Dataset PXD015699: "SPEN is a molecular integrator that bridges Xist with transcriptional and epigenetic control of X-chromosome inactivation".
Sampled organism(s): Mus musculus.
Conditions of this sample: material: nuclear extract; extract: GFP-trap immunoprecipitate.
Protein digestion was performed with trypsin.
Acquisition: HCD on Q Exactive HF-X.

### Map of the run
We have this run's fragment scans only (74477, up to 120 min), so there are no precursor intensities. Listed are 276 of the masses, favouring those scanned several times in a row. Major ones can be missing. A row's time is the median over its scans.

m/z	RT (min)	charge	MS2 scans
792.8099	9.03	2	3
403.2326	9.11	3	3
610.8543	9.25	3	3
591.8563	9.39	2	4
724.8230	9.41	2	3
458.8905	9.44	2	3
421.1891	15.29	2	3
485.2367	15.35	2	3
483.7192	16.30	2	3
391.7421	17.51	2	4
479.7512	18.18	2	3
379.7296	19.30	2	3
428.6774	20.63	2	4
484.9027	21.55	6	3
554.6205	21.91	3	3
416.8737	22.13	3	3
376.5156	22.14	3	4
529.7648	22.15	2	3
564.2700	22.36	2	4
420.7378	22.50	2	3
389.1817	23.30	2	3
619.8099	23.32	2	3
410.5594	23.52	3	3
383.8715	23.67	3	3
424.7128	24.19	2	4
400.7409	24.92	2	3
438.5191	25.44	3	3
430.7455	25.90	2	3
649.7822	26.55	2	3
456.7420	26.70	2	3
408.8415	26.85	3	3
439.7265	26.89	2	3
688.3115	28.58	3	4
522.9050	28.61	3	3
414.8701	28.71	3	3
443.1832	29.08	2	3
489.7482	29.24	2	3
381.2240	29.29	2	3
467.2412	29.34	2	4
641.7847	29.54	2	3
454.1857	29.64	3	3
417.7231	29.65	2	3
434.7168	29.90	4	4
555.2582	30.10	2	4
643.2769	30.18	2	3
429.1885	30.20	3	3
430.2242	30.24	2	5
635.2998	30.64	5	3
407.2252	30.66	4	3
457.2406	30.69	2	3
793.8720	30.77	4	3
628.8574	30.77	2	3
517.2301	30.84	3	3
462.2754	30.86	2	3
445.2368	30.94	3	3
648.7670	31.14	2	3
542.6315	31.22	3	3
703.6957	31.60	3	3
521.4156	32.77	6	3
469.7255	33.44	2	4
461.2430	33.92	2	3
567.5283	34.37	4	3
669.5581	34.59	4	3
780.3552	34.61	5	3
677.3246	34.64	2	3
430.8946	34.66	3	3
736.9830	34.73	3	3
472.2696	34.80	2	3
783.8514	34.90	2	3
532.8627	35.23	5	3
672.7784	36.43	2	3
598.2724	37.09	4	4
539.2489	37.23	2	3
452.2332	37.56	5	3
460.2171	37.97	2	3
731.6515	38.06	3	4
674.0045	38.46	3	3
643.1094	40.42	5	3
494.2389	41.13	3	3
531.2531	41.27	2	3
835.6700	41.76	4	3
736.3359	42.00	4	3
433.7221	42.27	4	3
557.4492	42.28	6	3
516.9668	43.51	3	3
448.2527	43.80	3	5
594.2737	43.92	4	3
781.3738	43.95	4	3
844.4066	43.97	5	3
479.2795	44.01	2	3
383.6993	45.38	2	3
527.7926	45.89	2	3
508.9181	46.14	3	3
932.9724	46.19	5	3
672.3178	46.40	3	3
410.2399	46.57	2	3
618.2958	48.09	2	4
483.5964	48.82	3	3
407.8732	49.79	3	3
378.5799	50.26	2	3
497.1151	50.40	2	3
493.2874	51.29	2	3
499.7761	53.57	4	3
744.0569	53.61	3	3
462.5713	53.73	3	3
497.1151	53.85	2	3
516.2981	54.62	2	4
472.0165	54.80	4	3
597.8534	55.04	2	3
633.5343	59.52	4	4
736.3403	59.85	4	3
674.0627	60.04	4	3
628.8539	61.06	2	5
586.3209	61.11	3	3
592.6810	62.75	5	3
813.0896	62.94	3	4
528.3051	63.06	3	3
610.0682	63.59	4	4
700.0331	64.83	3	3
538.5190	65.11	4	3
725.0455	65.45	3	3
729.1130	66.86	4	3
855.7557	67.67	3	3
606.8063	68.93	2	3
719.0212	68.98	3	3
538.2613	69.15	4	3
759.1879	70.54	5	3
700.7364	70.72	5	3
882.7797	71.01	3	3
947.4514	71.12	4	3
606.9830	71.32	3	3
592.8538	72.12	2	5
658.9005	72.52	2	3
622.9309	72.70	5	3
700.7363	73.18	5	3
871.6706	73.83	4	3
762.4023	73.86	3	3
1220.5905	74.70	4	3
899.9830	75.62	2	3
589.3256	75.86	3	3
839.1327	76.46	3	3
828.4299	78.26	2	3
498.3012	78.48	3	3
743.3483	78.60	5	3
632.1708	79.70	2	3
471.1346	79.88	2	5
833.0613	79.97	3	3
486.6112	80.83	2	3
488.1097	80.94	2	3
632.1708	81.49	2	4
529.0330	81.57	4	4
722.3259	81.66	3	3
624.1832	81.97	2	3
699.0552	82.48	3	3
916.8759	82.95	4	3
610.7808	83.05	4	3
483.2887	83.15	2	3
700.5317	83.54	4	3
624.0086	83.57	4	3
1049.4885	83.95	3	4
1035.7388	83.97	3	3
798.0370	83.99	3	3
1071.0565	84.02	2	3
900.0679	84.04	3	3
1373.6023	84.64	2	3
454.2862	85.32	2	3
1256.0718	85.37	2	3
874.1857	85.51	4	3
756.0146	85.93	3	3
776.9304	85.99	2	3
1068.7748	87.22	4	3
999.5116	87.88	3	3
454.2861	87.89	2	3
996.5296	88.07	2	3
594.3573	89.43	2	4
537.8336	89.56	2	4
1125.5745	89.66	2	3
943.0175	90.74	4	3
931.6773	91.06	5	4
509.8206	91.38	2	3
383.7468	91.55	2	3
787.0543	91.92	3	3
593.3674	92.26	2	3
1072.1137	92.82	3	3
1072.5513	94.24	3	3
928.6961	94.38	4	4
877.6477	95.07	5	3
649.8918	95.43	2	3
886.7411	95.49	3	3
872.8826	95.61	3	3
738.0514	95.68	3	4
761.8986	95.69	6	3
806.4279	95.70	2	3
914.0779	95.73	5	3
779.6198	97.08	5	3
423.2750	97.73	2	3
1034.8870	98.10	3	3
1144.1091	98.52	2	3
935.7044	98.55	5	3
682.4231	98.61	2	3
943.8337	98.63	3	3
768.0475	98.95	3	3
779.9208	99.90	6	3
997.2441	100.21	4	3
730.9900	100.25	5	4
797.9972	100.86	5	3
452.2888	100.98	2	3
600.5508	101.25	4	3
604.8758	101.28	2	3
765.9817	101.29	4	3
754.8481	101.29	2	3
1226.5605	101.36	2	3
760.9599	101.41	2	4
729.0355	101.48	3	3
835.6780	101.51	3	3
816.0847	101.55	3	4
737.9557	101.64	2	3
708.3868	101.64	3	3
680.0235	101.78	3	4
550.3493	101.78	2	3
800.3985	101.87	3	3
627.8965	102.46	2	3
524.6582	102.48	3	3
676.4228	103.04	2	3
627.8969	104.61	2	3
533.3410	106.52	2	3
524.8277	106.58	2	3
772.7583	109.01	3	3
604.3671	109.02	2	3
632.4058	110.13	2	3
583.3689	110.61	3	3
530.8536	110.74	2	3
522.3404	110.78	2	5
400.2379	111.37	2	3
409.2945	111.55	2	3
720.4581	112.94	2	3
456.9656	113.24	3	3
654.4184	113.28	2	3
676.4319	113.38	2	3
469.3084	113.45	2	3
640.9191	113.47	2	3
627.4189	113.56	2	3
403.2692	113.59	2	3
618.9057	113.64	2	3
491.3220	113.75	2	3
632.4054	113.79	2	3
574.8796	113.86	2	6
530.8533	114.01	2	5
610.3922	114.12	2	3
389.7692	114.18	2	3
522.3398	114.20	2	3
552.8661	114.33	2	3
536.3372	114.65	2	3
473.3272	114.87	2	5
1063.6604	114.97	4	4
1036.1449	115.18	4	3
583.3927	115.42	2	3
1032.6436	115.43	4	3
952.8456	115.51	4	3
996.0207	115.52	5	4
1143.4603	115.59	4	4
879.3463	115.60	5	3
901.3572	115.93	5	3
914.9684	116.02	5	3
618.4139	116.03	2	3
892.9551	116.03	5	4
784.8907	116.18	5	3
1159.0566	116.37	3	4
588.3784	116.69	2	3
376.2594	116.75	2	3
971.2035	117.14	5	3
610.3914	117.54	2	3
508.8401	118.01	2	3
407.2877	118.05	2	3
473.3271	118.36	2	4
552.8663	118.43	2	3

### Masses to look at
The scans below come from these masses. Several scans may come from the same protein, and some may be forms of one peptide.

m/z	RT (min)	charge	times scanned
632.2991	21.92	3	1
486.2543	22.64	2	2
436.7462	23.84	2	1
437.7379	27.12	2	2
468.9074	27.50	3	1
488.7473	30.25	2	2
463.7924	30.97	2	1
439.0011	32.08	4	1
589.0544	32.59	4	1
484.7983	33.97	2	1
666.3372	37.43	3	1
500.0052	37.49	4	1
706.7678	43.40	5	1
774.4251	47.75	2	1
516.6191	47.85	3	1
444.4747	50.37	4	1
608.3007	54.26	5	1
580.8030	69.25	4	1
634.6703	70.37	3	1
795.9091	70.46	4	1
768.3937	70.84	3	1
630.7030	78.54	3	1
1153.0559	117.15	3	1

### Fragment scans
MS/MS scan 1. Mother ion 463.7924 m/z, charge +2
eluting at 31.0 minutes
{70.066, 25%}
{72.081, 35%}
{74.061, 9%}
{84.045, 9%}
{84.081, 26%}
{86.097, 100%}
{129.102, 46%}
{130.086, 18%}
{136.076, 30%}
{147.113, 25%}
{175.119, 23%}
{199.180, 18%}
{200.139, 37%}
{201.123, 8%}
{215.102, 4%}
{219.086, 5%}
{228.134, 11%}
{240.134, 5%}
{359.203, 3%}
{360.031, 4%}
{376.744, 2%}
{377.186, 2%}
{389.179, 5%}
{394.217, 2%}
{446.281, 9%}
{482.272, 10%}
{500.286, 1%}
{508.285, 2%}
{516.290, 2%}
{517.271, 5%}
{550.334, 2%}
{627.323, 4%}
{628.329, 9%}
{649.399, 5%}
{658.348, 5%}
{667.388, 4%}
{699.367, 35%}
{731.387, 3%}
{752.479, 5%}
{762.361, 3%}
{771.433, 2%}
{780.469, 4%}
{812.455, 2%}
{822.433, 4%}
Proposed peptides: not identified

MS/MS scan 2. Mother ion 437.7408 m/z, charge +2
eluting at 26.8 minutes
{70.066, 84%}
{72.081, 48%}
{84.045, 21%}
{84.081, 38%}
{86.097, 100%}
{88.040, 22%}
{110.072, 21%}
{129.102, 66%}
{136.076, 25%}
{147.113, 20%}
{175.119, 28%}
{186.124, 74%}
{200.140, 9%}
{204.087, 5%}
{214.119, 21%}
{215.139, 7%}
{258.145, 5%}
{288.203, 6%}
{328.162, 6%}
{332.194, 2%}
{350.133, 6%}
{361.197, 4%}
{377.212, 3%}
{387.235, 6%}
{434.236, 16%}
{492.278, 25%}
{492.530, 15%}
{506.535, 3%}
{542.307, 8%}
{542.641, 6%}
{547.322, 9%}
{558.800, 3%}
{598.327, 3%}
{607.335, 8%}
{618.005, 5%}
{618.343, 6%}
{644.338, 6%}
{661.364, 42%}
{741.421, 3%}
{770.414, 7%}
Proposed peptides:
1) NVNLGTTR [0.99]
What each peak is:
y1 +R	175.12
y3 +TT	377.21
y4 +G	434.24
y5 +L	547.32
y6 +N	661.36
b2 +NV	214.12
b3 +N	328.16
y6-NH3	644.34
a2	186.12
immonium V	72.08
immonium L/I	86.10

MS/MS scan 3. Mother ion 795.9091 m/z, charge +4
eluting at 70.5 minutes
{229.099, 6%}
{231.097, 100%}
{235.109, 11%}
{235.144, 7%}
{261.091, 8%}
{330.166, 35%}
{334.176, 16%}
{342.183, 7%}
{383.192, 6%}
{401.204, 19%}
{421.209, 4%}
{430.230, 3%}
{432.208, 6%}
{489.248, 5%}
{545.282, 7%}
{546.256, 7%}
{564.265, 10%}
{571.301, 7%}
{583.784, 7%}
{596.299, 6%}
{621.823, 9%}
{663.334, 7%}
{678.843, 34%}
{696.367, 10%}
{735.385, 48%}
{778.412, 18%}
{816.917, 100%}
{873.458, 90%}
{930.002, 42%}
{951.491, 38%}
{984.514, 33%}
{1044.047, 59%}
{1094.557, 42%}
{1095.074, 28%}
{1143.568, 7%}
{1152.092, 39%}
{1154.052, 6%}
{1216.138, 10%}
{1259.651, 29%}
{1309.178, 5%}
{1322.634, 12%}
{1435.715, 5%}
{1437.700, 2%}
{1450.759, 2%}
Proposed peptides:
1) TEVAYVSKDTPMLLYLNTHTALEQMRR [0.99]
What each peak is:
y9^2	571.30
y10^2 +T	621.82
y11^2 +N	678.84
y12^2 +L	735.39
y13^2 +Y	816.92
y14^2 +L	873.46
y15^2 +L	930.00
y17^2 +PM	1044.05
y17^3	696.37
y19^2 +DT	1152.09
y20^2 +K	1216.14
y21^2 +S	1259.65
y22^2 +V	1309.18
b2 +TE	231.10
b3 +V	330.17
b4 +A	401.20
b5 +Y	564.27
b6 +V	663.33
b11^2	596.30
b12 +M	1322.63
b13 +L	1435.72
y19-NH3^2	1143.57
b4-H2O	383.19
b5-H2O	546.26
internal PM	229.10
internal AY	235.11
internal VAY	334.18
internal PML	342.18
internal AYVS	421.21
internal VSKD	430.23
internal SKDT	432.21

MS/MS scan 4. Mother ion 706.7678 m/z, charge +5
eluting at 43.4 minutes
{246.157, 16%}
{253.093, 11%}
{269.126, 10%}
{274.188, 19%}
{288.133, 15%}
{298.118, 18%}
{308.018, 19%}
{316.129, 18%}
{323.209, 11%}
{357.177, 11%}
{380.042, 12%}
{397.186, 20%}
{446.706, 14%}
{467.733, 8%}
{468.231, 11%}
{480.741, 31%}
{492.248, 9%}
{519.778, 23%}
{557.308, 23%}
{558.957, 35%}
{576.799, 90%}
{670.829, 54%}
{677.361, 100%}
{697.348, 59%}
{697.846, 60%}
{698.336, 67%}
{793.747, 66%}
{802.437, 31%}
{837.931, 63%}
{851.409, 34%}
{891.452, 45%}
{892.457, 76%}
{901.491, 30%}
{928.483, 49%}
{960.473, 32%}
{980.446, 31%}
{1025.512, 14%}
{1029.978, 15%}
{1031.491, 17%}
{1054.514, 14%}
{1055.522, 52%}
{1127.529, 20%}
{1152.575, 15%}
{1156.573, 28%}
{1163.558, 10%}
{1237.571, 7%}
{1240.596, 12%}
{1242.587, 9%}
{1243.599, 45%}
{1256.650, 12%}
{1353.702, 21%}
Proposed peptides:
1) GPLRQTFTHNPLLQHDPSHPPKAPNSNNSSIK [0.90]
What each peak is:
y9	960.47
y9^2	480.74
y12 +PKA	1256.65
y13 +P	1353.70
y13^2	677.36
y16^2 +PSH	837.93
y16^3	558.96
b8	901.49
b9^2 +H	519.78
b10^2 +N	576.80
b14^2	802.44
b16^2 +HD	928.48
internal PPK	323.21

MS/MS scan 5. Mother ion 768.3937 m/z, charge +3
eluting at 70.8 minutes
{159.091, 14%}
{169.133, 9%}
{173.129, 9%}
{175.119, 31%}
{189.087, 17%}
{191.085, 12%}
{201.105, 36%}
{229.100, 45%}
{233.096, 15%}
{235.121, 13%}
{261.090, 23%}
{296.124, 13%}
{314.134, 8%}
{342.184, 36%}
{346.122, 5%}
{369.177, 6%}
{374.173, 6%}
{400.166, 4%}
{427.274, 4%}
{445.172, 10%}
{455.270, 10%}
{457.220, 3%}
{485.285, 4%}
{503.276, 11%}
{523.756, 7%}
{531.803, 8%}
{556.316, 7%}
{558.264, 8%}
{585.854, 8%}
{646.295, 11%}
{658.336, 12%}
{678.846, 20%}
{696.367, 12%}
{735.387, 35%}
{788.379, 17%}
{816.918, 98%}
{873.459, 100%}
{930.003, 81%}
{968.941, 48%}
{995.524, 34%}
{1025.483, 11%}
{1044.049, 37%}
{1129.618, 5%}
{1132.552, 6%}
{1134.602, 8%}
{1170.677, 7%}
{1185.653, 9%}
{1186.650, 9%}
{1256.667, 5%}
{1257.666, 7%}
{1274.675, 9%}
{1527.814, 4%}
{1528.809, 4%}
Relative to scan 3, this peptide measures about 877.45 Da lighter. Shared peaks include scan 3's y11^2, y12^2, y13^2, y14^2, y15^2, y17^2 and y17^3. Shifted by that mass: scan 3's b13 to 558.26 (b5 here).
Proposed peptides:
1) DTPMLLYLNTHTALEQMRR [0.90]
What each peak is:
y1 +R	175.12
y11^2	678.85
y12^2 +L	735.39
y13^2 +Y	816.92
y14^2 +L	873.46
y15^2 +L	930.00
y16^2 +M	995.52
y17^2 +P	1044.05
y17^3	696.37
b3 +DTP	314.13
b4 +M	445.17
b5 +L	558.26
b3-H2O	296.12
a2	189.09
internal PM-CO	201.11
internal PM	229.10
internal PML	342.18
internal PMLL	455.27

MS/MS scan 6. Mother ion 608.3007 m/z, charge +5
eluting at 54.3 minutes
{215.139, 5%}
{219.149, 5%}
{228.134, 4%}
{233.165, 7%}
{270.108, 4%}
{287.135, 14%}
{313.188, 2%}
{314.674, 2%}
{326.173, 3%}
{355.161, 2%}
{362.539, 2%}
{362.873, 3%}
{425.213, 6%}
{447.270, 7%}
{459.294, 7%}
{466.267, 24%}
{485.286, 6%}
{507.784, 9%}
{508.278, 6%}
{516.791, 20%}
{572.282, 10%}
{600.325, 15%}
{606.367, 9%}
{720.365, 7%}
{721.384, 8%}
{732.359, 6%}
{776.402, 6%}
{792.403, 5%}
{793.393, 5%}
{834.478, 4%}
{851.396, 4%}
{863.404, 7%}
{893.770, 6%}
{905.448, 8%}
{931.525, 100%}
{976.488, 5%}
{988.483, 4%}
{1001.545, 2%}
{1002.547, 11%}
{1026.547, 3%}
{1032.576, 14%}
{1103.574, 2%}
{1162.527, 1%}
Proposed peptides: no confident match

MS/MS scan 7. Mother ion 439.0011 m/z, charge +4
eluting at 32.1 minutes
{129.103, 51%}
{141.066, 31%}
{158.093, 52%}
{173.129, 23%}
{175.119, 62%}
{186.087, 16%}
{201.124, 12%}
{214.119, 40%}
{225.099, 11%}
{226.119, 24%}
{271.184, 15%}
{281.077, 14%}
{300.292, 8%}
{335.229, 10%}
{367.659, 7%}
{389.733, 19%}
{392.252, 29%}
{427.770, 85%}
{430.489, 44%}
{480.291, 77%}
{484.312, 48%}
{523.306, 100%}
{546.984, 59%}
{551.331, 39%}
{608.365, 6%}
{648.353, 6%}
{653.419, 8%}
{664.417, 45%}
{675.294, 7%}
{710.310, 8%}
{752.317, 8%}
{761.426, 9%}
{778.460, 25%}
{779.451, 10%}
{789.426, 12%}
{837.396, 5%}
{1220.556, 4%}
Proposed peptides:
1) NAEDRLSLANKPLRR [0.99]
What each peak is:
y1 +R	175.12
y4^2 +PLR	271.18
y5^2 +K	335.23
y6^2 +N	392.25
y7^2 +A	427.77
y8^2 +L	484.31
y12^3	480.29
y13^3 +E	523.31
y14^3 +A	546.98
b2 +NA	186.09
y11-H2O^2	653.42
a2	158.09
internal LS-CO	173.13
internal LS	201.12

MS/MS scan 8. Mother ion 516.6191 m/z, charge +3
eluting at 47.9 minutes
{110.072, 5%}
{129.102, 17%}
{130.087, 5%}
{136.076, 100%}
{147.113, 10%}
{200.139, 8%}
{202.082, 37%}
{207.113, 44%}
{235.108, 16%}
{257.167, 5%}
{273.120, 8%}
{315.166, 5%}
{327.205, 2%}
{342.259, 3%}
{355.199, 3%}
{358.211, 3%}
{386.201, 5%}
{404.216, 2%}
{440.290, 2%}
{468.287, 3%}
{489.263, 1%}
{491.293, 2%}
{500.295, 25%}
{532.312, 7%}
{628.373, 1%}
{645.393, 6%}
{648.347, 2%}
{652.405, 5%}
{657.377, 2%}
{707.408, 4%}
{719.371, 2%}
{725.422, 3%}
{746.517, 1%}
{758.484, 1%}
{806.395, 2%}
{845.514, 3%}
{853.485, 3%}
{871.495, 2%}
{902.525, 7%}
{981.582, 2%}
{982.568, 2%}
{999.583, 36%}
Proposed peptides:
1) YASNLPGSLLKEQK [0.99]
What each peak is:
y1 +K	147.11
y3 +EQ	404.22
y4 +K	532.31
y5 +L	645.39
y6 +L	758.48
y7 +S	845.51
y8 +G	902.53
y9 +P	999.58
y9^2	500.30
y12^2 +SNL	657.38
b2 +YA	235.11
y1-H2O	129.10
y1-NH3	130.09
y3-H2O	386.20
y5-NH3	628.37
y9-H2O	981.58
y9-NH3	982.57
y9-H2O^2	491.29
a2	207.11
internal SN	202.08
internal ASN	273.12
internal SNL	315.17
internal LPGS	355.20
immonium Y	136.08

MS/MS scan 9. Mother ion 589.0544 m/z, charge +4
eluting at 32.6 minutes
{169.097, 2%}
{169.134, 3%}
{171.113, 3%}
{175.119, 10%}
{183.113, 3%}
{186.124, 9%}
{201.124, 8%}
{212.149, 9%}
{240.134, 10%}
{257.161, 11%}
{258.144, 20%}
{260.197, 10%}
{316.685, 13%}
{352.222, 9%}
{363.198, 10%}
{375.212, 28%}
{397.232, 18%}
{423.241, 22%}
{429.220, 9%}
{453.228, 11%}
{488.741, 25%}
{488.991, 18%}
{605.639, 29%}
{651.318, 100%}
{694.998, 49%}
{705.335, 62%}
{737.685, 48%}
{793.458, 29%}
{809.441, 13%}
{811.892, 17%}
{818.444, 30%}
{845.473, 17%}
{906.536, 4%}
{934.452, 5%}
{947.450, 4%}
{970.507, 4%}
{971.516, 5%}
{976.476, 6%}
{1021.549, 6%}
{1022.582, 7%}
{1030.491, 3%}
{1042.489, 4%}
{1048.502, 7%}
Proposed peptides:
1) LHRGAPVNVSSSDLTGRQDTSR [0.90]
What each peak is:
y1 +R	175.12
y3 +TS	363.20
y13^2	705.34
y15^2 +NV	811.89
b6^2	316.69
b8 +VN	845.47
b8^2	423.24

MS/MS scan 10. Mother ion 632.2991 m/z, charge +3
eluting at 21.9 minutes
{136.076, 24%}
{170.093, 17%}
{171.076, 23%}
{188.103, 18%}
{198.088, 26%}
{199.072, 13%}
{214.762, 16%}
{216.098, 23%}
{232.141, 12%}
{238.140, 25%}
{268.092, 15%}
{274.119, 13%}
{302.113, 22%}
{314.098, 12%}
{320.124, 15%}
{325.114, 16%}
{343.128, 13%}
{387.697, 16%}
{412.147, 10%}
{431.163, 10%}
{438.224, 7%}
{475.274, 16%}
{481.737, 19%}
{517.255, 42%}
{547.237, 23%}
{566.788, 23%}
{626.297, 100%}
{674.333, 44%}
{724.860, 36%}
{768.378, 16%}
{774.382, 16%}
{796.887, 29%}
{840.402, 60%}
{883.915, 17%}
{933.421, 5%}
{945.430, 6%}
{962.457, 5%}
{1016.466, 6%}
Proposed peptides:
1) QSSGSTTNVASTPSDSRGR [0.99]
What each peak is:
y2 +GR	232.14
y4 +SR	475.27
y4^2	238.14
y7 +PSD	774.38
y7^2	387.70
y8^2 +T	438.22
y9 +S	962.46
y9^2	481.74
y10^2 +A	517.26
y11^2 +V	566.79
y13^2 +TN	674.33
y14^2 +T	724.86
y15^2 +S	768.38
y16^2 +G	796.89
y17^2 +S	840.40
y18^2 +S	883.92
b2 +QS	216.10
b10	933.42
y9-NH3	945.43
y10-NH3	1016.47
b2-H2O	198.09
b2-NH3	199.07
b4-NH3	343.13
a2	188.10
p-H2O^3	626.30

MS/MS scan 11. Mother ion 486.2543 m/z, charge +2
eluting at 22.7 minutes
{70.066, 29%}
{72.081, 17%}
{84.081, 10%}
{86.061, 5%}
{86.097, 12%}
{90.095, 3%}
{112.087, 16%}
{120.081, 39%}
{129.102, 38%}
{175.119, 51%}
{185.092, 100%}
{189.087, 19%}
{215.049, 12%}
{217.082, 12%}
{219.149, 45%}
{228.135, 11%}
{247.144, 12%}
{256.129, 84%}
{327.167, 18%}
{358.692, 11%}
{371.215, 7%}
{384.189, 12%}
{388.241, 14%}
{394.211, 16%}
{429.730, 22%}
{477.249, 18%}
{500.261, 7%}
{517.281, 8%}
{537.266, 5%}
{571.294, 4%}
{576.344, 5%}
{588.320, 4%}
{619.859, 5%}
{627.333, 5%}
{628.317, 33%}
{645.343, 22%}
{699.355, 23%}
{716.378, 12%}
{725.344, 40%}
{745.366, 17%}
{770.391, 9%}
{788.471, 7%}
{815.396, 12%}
Proposed peptides:
1) (+42.01)-AAAAGAEGRR [0.99]
What each peak is:
y1 +R	175.12
y3 +GR	388.24
y4 +E	517.28
y5 +A	588.32
y6 +G	645.34
y7 +A	716.38
y7^2	358.69
y8^2 +A	394.21
y9^2 +A	429.73
b2 +(+42.01)-AA	185.09
b3 +A	256.13
b4 +A	327.17
b5 +G	384.19
y3-NH3	371.22
y4-NH3	500.26
y5-NH3	571.29
y6-H2O	627.33
y6-NH3	628.32
y7-NH3	699.36
y8-NH3	770.39
a1	86.06
a3	228.14
p-H2O^2	477.25
immonium R-NH3	112.09

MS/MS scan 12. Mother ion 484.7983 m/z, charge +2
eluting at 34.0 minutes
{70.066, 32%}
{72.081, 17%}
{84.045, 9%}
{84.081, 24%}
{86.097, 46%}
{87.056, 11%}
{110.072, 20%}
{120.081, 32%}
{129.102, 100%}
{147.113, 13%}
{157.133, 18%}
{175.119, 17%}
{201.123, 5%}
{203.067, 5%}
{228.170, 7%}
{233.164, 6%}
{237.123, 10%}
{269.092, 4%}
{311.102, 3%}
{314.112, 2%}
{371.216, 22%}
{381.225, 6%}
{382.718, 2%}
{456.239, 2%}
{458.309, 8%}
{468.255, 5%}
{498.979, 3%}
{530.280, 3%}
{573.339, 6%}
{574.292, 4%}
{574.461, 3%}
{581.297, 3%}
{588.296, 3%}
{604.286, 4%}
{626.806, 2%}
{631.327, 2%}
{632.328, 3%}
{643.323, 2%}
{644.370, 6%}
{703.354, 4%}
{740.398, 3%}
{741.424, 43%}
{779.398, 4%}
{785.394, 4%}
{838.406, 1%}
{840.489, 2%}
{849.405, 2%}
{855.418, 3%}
Proposed peptides:
1) KVPADGILR [0.99]
What each peak is:
y1 +R	175.12
y4 +GIL	458.31
y5 +D	573.34
y6 +A	644.37
y7 +P	741.42
y7^2	371.22
y8 +V	840.49
b2 +KV	228.17
immonium P	70.07
immonium V	72.08
immonium K-NH3	84.08
immonium L/I	86.10

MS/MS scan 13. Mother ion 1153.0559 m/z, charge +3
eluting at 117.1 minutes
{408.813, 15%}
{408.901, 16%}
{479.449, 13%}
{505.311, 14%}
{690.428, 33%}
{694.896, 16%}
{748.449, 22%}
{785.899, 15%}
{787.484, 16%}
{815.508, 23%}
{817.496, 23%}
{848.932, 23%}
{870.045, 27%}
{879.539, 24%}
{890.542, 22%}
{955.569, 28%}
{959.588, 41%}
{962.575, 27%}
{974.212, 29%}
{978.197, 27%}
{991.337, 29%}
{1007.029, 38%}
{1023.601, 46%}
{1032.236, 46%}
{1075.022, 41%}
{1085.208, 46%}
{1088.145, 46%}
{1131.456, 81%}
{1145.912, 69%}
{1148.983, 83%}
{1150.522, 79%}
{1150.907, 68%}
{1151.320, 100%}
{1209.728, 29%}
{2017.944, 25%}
Proposed peptides: not identified

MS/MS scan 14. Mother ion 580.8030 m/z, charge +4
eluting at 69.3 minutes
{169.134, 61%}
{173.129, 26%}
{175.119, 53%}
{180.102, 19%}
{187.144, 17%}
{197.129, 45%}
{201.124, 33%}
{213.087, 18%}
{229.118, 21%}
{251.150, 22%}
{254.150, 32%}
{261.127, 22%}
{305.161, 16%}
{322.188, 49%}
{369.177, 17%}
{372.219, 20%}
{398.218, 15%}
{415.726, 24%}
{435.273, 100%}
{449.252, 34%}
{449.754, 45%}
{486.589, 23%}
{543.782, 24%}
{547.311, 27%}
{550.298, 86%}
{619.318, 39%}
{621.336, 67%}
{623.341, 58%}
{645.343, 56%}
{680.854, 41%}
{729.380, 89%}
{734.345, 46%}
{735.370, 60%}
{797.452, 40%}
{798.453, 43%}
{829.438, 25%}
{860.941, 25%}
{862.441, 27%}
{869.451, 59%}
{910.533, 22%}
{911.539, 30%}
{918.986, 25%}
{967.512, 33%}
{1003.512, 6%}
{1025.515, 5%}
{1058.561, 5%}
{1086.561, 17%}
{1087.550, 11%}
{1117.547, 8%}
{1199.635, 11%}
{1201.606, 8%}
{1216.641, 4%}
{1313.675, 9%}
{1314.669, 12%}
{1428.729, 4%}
Proposed peptides:
1) SLRFDDKPDYSYLRQLFR selected as M+1 [0.99]
What each peak is:
y1 +R	175.12
y2 +F	322.19
y3 +L	435.27
y9^2	623.34
y10^2 +D	680.85
y11^2 +P	729.38
y11^3	486.59
b2 +SL	201.12
b5 +RFD	619.32
b6 +D	734.35
b7 +K	862.44
y2-NH3	305.16
a2	173.13

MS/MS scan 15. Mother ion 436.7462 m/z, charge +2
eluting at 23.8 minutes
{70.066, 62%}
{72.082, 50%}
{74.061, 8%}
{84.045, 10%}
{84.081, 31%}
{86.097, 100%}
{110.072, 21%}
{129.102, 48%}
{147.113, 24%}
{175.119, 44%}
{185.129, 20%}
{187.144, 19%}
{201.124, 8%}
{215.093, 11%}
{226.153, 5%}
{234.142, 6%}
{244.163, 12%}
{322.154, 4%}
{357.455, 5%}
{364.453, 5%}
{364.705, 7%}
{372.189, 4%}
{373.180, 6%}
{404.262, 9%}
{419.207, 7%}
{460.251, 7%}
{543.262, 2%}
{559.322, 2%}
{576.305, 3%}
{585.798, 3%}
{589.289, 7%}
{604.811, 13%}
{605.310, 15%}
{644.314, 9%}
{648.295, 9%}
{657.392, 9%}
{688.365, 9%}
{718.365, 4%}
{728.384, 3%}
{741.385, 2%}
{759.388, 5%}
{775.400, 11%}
Proposed peptides:
1) IAVEAQNK [0.90]
What each peak is:
y1 +K	147.11
y4 +AQN	460.25
y5 +E	589.29
y6 +V	688.37
y7 +A	759.39
b2 +IA	185.13
y1-H2O	129.10
y3-NH3	372.19
y7-H2O	741.39
immonium V	72.08
immonium E-H2O	84.05
immonium K-NH3	84.08
immonium L/I	86.10

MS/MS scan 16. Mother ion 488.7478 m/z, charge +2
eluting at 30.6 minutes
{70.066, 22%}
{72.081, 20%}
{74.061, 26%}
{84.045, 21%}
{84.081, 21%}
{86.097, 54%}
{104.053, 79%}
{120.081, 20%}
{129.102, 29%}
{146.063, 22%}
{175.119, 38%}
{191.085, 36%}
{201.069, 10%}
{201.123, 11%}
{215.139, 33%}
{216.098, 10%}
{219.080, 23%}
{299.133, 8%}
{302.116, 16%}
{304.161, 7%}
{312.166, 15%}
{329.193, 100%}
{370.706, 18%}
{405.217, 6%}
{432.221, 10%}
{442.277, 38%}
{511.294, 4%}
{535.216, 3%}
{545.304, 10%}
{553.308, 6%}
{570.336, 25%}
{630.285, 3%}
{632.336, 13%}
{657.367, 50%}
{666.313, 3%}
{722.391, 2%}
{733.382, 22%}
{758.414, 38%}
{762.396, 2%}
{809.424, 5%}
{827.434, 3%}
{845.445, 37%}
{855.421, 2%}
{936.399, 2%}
Proposed peptides:
1) MSTSQIPGR [0.99]
What each peak is:
y1 +R	175.12
y3 +PG	329.19
y4 +I	442.28
y5 +Q	570.34
y6 +S	657.37
y7 +T	758.41
y8 +S	845.45
b2 +MS	219.08
b5 +TSQ	535.22
y3-NH3	312.17
y5-NH3	553.31
y7-H2O^2	370.71
y8-H2O	827.43
b2-H2O	201.07
b3-H2O	302.12
b6-H2O	630.29
a2	191.09
internal SQ	216.10
immonium P	70.07
immonium T	74.06
immonium Q-NH3	84.05
immonium L/I	86.10
immonium M	104.05

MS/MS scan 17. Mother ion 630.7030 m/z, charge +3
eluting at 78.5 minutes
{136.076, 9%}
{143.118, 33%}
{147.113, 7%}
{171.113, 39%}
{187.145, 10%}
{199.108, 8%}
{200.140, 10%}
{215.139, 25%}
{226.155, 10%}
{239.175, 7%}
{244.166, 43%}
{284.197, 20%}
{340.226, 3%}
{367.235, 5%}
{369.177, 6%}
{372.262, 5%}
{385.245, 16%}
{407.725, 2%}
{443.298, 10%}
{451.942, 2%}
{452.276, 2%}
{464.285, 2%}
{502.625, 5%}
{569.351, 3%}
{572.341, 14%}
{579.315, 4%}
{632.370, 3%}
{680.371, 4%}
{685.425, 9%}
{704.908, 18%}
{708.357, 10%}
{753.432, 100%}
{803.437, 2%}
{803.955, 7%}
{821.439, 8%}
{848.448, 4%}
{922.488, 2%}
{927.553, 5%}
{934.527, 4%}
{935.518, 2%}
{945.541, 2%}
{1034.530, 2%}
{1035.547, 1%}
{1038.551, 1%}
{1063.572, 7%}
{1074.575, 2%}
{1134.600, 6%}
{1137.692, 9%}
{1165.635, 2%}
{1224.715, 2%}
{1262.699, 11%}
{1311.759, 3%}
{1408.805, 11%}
Proposed peptides:
1) GLLTPPSSPLELLEAKPK [0.99]
What each peak is:
y1 +K	147.11
y2 +P	244.17
y3 +K	372.26
y4 +A	443.30
y5 +E	572.34
y6 +L	685.43
y8 +EL	927.55
y8^2	464.29
y10 +PL	1137.69
y10^2	569.35
y11 +S	1224.72
y12 +S	1311.76
y13 +P	1408.81
y13^2	704.91
y14^2 +P	753.43
y15^2 +T	803.96
b2 +GL	171.11
b3 +L	284.20
b4 +T	385.25
y2-H2O	226.16
b4-H2O	367.24
b10-H2O	945.54
b11-H2O	1074.58
a2	143.12
internal LT-CO	187.15
internal TP	199.11
internal AK	200.14
internal LT	215.14
internal PPSS	369.18
internal PPSSPL	579.32

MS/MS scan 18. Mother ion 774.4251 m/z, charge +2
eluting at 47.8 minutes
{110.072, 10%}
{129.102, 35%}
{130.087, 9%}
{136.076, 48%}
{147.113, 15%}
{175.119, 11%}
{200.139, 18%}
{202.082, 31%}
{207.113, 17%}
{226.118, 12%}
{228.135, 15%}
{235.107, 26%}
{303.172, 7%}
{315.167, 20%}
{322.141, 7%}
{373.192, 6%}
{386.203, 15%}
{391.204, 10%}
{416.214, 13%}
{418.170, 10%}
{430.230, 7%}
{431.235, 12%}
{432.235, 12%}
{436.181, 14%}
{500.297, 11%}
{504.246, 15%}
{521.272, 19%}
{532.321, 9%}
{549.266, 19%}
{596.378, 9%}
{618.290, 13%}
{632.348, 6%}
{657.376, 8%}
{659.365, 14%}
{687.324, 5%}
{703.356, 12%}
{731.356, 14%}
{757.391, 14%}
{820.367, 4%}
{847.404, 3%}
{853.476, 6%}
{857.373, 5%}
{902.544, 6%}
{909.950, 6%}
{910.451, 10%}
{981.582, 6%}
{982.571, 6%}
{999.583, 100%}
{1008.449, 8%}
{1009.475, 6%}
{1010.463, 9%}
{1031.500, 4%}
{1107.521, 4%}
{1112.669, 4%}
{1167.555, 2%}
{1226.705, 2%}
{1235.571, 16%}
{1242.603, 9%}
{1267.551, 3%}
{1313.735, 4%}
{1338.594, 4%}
Same neutral mass as scan 8, in a different charge state and at about the same time. Shared peaks include scan 8's b2, y1, y8, y9, y9^2 and y12^2.
Proposed peptides:
1) YASNLPGSLLKEQK [0.90]
What each peak is:
y1 +K	147.11
y8	902.54
y9 +P	999.58
y9^2	500.30
y10 +L	1112.67
y11 +N	1226.71
y12 +S	1313.74
y12^2	657.38
b2 +YA	235.11
b3 +S	322.14
b4 +N	436.18
b5 +L	549.27
y1-H2O	129.10
y1-NH3	130.09
y3-H2O	386.20
y9-H2O	981.58
y9-NH3	982.57
b4-H2O	418.17
a2	207.11
a5	521.27
internal NL-CO	200.14
internal SN	202.08
internal NL	228.14
internal SNL	315.17
internal PGSLLK	596.38
immonium Y	136.08

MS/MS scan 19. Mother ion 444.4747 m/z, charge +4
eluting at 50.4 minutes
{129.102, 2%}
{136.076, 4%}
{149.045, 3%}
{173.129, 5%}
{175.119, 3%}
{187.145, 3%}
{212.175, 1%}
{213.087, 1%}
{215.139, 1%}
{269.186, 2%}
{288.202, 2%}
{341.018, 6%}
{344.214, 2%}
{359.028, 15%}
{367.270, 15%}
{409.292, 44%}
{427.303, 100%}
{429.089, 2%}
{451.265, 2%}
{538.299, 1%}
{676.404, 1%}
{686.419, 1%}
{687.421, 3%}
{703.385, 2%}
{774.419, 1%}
Proposed peptides:
1) SLRFDDKPDYSYLR [0.90]
What each peak is:
y1 +R	175.12
y2 +L	288.20
y3 +Y	451.27
y4 +S	538.30
a2	173.13
immonium Y	136.08

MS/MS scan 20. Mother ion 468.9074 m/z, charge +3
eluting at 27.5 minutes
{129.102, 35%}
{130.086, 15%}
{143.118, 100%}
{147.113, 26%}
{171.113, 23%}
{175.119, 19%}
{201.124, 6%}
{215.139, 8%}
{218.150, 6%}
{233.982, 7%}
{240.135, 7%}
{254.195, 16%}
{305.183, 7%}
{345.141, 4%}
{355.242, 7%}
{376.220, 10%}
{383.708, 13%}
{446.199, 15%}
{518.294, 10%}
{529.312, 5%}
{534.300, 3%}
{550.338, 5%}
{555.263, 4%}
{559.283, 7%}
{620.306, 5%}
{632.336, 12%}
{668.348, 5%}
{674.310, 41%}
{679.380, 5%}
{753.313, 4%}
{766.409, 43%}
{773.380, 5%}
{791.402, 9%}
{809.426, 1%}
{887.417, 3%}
Proposed peptides:
1) SRSDIDVNAAASAK [0.99]
What each peak is:
y1 +K	147.11
y2 +A	218.15
y3 +S	305.18
y4 +A	376.22
y6 +AA	518.29
y7 +N	632.34
b4	446.20
b5 +I	559.28
b6 +D	674.31
b7 +V	773.38
b8 +N	887.42
y1-H2O	129.10
y1-NH3	130.09
y2-NH3	201.12

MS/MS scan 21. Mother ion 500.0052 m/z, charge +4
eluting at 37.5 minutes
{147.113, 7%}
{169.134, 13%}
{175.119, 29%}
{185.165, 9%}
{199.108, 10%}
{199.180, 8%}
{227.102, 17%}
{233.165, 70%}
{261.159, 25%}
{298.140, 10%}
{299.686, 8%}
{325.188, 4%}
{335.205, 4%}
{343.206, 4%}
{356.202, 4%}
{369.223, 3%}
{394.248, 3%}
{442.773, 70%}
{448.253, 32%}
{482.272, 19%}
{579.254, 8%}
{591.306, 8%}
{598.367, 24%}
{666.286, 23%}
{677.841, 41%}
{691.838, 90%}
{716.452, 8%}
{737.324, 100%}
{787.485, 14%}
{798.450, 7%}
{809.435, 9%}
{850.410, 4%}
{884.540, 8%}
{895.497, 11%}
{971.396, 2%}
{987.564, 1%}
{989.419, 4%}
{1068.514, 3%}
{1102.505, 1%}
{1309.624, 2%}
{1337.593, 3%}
Proposed peptides:
1) FKQEPEDDLPEAPPKTR [0.90]
What each peak is:
y1 +R	175.12
y5	598.37
y5^2	299.69
y6^2 +A	335.21
y7 +E	798.45
y8 +P	895.50
y8^2	448.25
b8	989.42
b9 +L	1102.51
Likely also present: FIASTGMDR (2+), giving b2 261.16, y5 579.25, y6 666.29, y7 737.32, y8 850.41

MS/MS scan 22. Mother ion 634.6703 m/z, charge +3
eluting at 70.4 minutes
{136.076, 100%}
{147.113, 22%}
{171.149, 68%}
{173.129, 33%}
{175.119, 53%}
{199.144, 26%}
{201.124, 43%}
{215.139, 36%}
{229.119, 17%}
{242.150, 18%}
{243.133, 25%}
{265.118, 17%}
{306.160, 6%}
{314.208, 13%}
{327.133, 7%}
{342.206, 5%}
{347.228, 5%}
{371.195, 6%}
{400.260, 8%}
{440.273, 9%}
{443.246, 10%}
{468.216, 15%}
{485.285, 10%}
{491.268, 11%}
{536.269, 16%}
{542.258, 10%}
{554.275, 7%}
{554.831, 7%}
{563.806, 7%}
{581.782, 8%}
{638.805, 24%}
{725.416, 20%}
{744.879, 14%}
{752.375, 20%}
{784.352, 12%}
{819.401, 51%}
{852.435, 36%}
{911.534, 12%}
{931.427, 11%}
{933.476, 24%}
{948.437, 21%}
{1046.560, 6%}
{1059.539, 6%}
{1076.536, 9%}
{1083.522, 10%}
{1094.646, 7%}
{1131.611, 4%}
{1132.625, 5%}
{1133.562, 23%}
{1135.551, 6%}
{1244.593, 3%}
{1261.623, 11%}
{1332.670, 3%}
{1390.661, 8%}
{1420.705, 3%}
Proposed peptides:
1) VVSLLEQGKEPWMVMR [0.99]
What each peak is:
y1 +R	175.12
y2 +M	306.16
y4 +MV	536.27
y6 +PW	819.40
y7 +E	948.44
y8 +K	1076.54
y9 +G	1133.56
y10 +Q	1261.62
y11 +E	1390.66
y12^2 +L	752.38
y14^2 +SL	852.44
b2 +VV	199.14
y10-NH3	1244.59
a2	171.15
internal SLL	314.21
internal LEQ	371.20

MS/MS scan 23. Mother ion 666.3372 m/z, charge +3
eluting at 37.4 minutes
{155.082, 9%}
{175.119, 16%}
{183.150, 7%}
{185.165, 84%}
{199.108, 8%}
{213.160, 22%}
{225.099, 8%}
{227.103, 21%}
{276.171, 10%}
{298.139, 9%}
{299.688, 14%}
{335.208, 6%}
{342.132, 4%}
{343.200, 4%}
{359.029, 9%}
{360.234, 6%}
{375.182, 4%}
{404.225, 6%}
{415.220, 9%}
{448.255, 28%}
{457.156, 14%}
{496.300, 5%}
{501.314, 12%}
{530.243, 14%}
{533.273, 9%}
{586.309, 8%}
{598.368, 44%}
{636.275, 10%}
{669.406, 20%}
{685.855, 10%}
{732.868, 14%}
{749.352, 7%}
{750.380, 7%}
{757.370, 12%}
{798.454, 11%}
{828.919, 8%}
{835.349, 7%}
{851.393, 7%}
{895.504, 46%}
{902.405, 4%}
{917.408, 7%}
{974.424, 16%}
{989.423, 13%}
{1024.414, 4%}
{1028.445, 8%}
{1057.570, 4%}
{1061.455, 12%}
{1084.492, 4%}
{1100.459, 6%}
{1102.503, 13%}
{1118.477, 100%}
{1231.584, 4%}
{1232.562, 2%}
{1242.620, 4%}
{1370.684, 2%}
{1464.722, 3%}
The same neutral mass as scan 21, at another charge and at about the same time. The peaks in common include scan 21's b9, y1, y5, y5^2, y6^2, y7, y8 and y8^2.
Proposed peptides:
1) FKQEPEDDLPEAPPKTR [0.99]
What each peak is:
y1 +R	175.12
y4 +PKT	501.31
y5 +P	598.37
y5^2	299.69
y6 +A	669.41
y6^2	335.21
y7 +E	798.45
y8 +P	895.50
y8^2	448.26
y13	1464.72
y13^2	732.87
b2 +FK	276.17
b3 +Q	404.23
b4 +E	533.27
b8	989.42
b9 +L	1102.50
b9-H2O	1084.49
internal PEA	298.14
internal PED	342.13
internal PEDD	457.16

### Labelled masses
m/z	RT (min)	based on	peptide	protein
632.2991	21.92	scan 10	QSSGSTTNVASTPSDSRGR	a variant or close relative of Clasp1
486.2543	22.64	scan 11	(+42.01)-AAAAGAEGRR	Znf598
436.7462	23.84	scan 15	IAVEAQNK	-
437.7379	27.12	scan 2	NVNLGTTR	Clasp1
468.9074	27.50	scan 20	SRSDIDVNAAASAK	Clasp1
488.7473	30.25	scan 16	MSTSQIPGR	Csnk1d
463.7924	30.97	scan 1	unknown	-
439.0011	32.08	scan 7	NAEDRLSLANKPLRR	Kdm2b
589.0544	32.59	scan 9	LHRGAPVNVSSSDLTGRQDTSR	Csnk1d
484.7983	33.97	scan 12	KVPADGILR	Kdm2b
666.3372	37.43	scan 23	FKQEPEDDLPEAPPKTR	Kdm2b
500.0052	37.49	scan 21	FKQEPEDDLPEAPPKTR	Kdm2b
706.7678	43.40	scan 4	GPLRQTFTHNPLLQHDPSHPPKAPNSNNSSIK	Oxa1l
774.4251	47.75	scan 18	YASNLPGSLLKEQK	Kdm2b
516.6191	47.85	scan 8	YASNLPGSLLKEQK	Kdm2b
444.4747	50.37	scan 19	SLRFDDKPDYSYLR	Csnk1d (or a close relative)
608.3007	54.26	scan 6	unknown	-
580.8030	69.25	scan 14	SLRFDDKPDYSYLRQLFR selected as M+1	Csnk1d (or a close relative)
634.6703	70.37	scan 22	VVSLLEQGKEPWMVMR	Znf568
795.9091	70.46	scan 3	TEVAYVSKDTPMLLYLNTHTALEQMRR	Clp1
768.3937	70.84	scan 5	DTPMLLYLNTHTALEQMRR	Clp1
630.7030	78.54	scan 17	GLLTPPSSPLELLEAKPK	Klf2
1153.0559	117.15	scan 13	unknown	-

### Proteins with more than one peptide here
- Scans 2, 10 and 20: 3 peptides of CLIP-associating protein 1 (Clasp1, Q80TV8) or of its close relatives.
- Scans 3 and 5: 2 peptides of Polyribonucleotide 5'-hydroxyl-kinase Clp1 (Clp1, Q99LI9). These scans cover residues 79-105 of its 425 residues.
- Scans 7, 8, 12, 18, 21 and 23: 4 peptides of Lysine-specific demethylase 2B (Kdm2b, Q6P1G2). These scans cover residues 712-725, 757-765 and 847-878 of its 1309 residues.
- Scans 9, 14, 16 and 19: 4 peptides of Casein kinase I isoform delta (Csnk1d, Q9DC28). These scans cover residues 257-274 and 373-403 of its 415 residues. 2 of the peptides could also come from a close relative.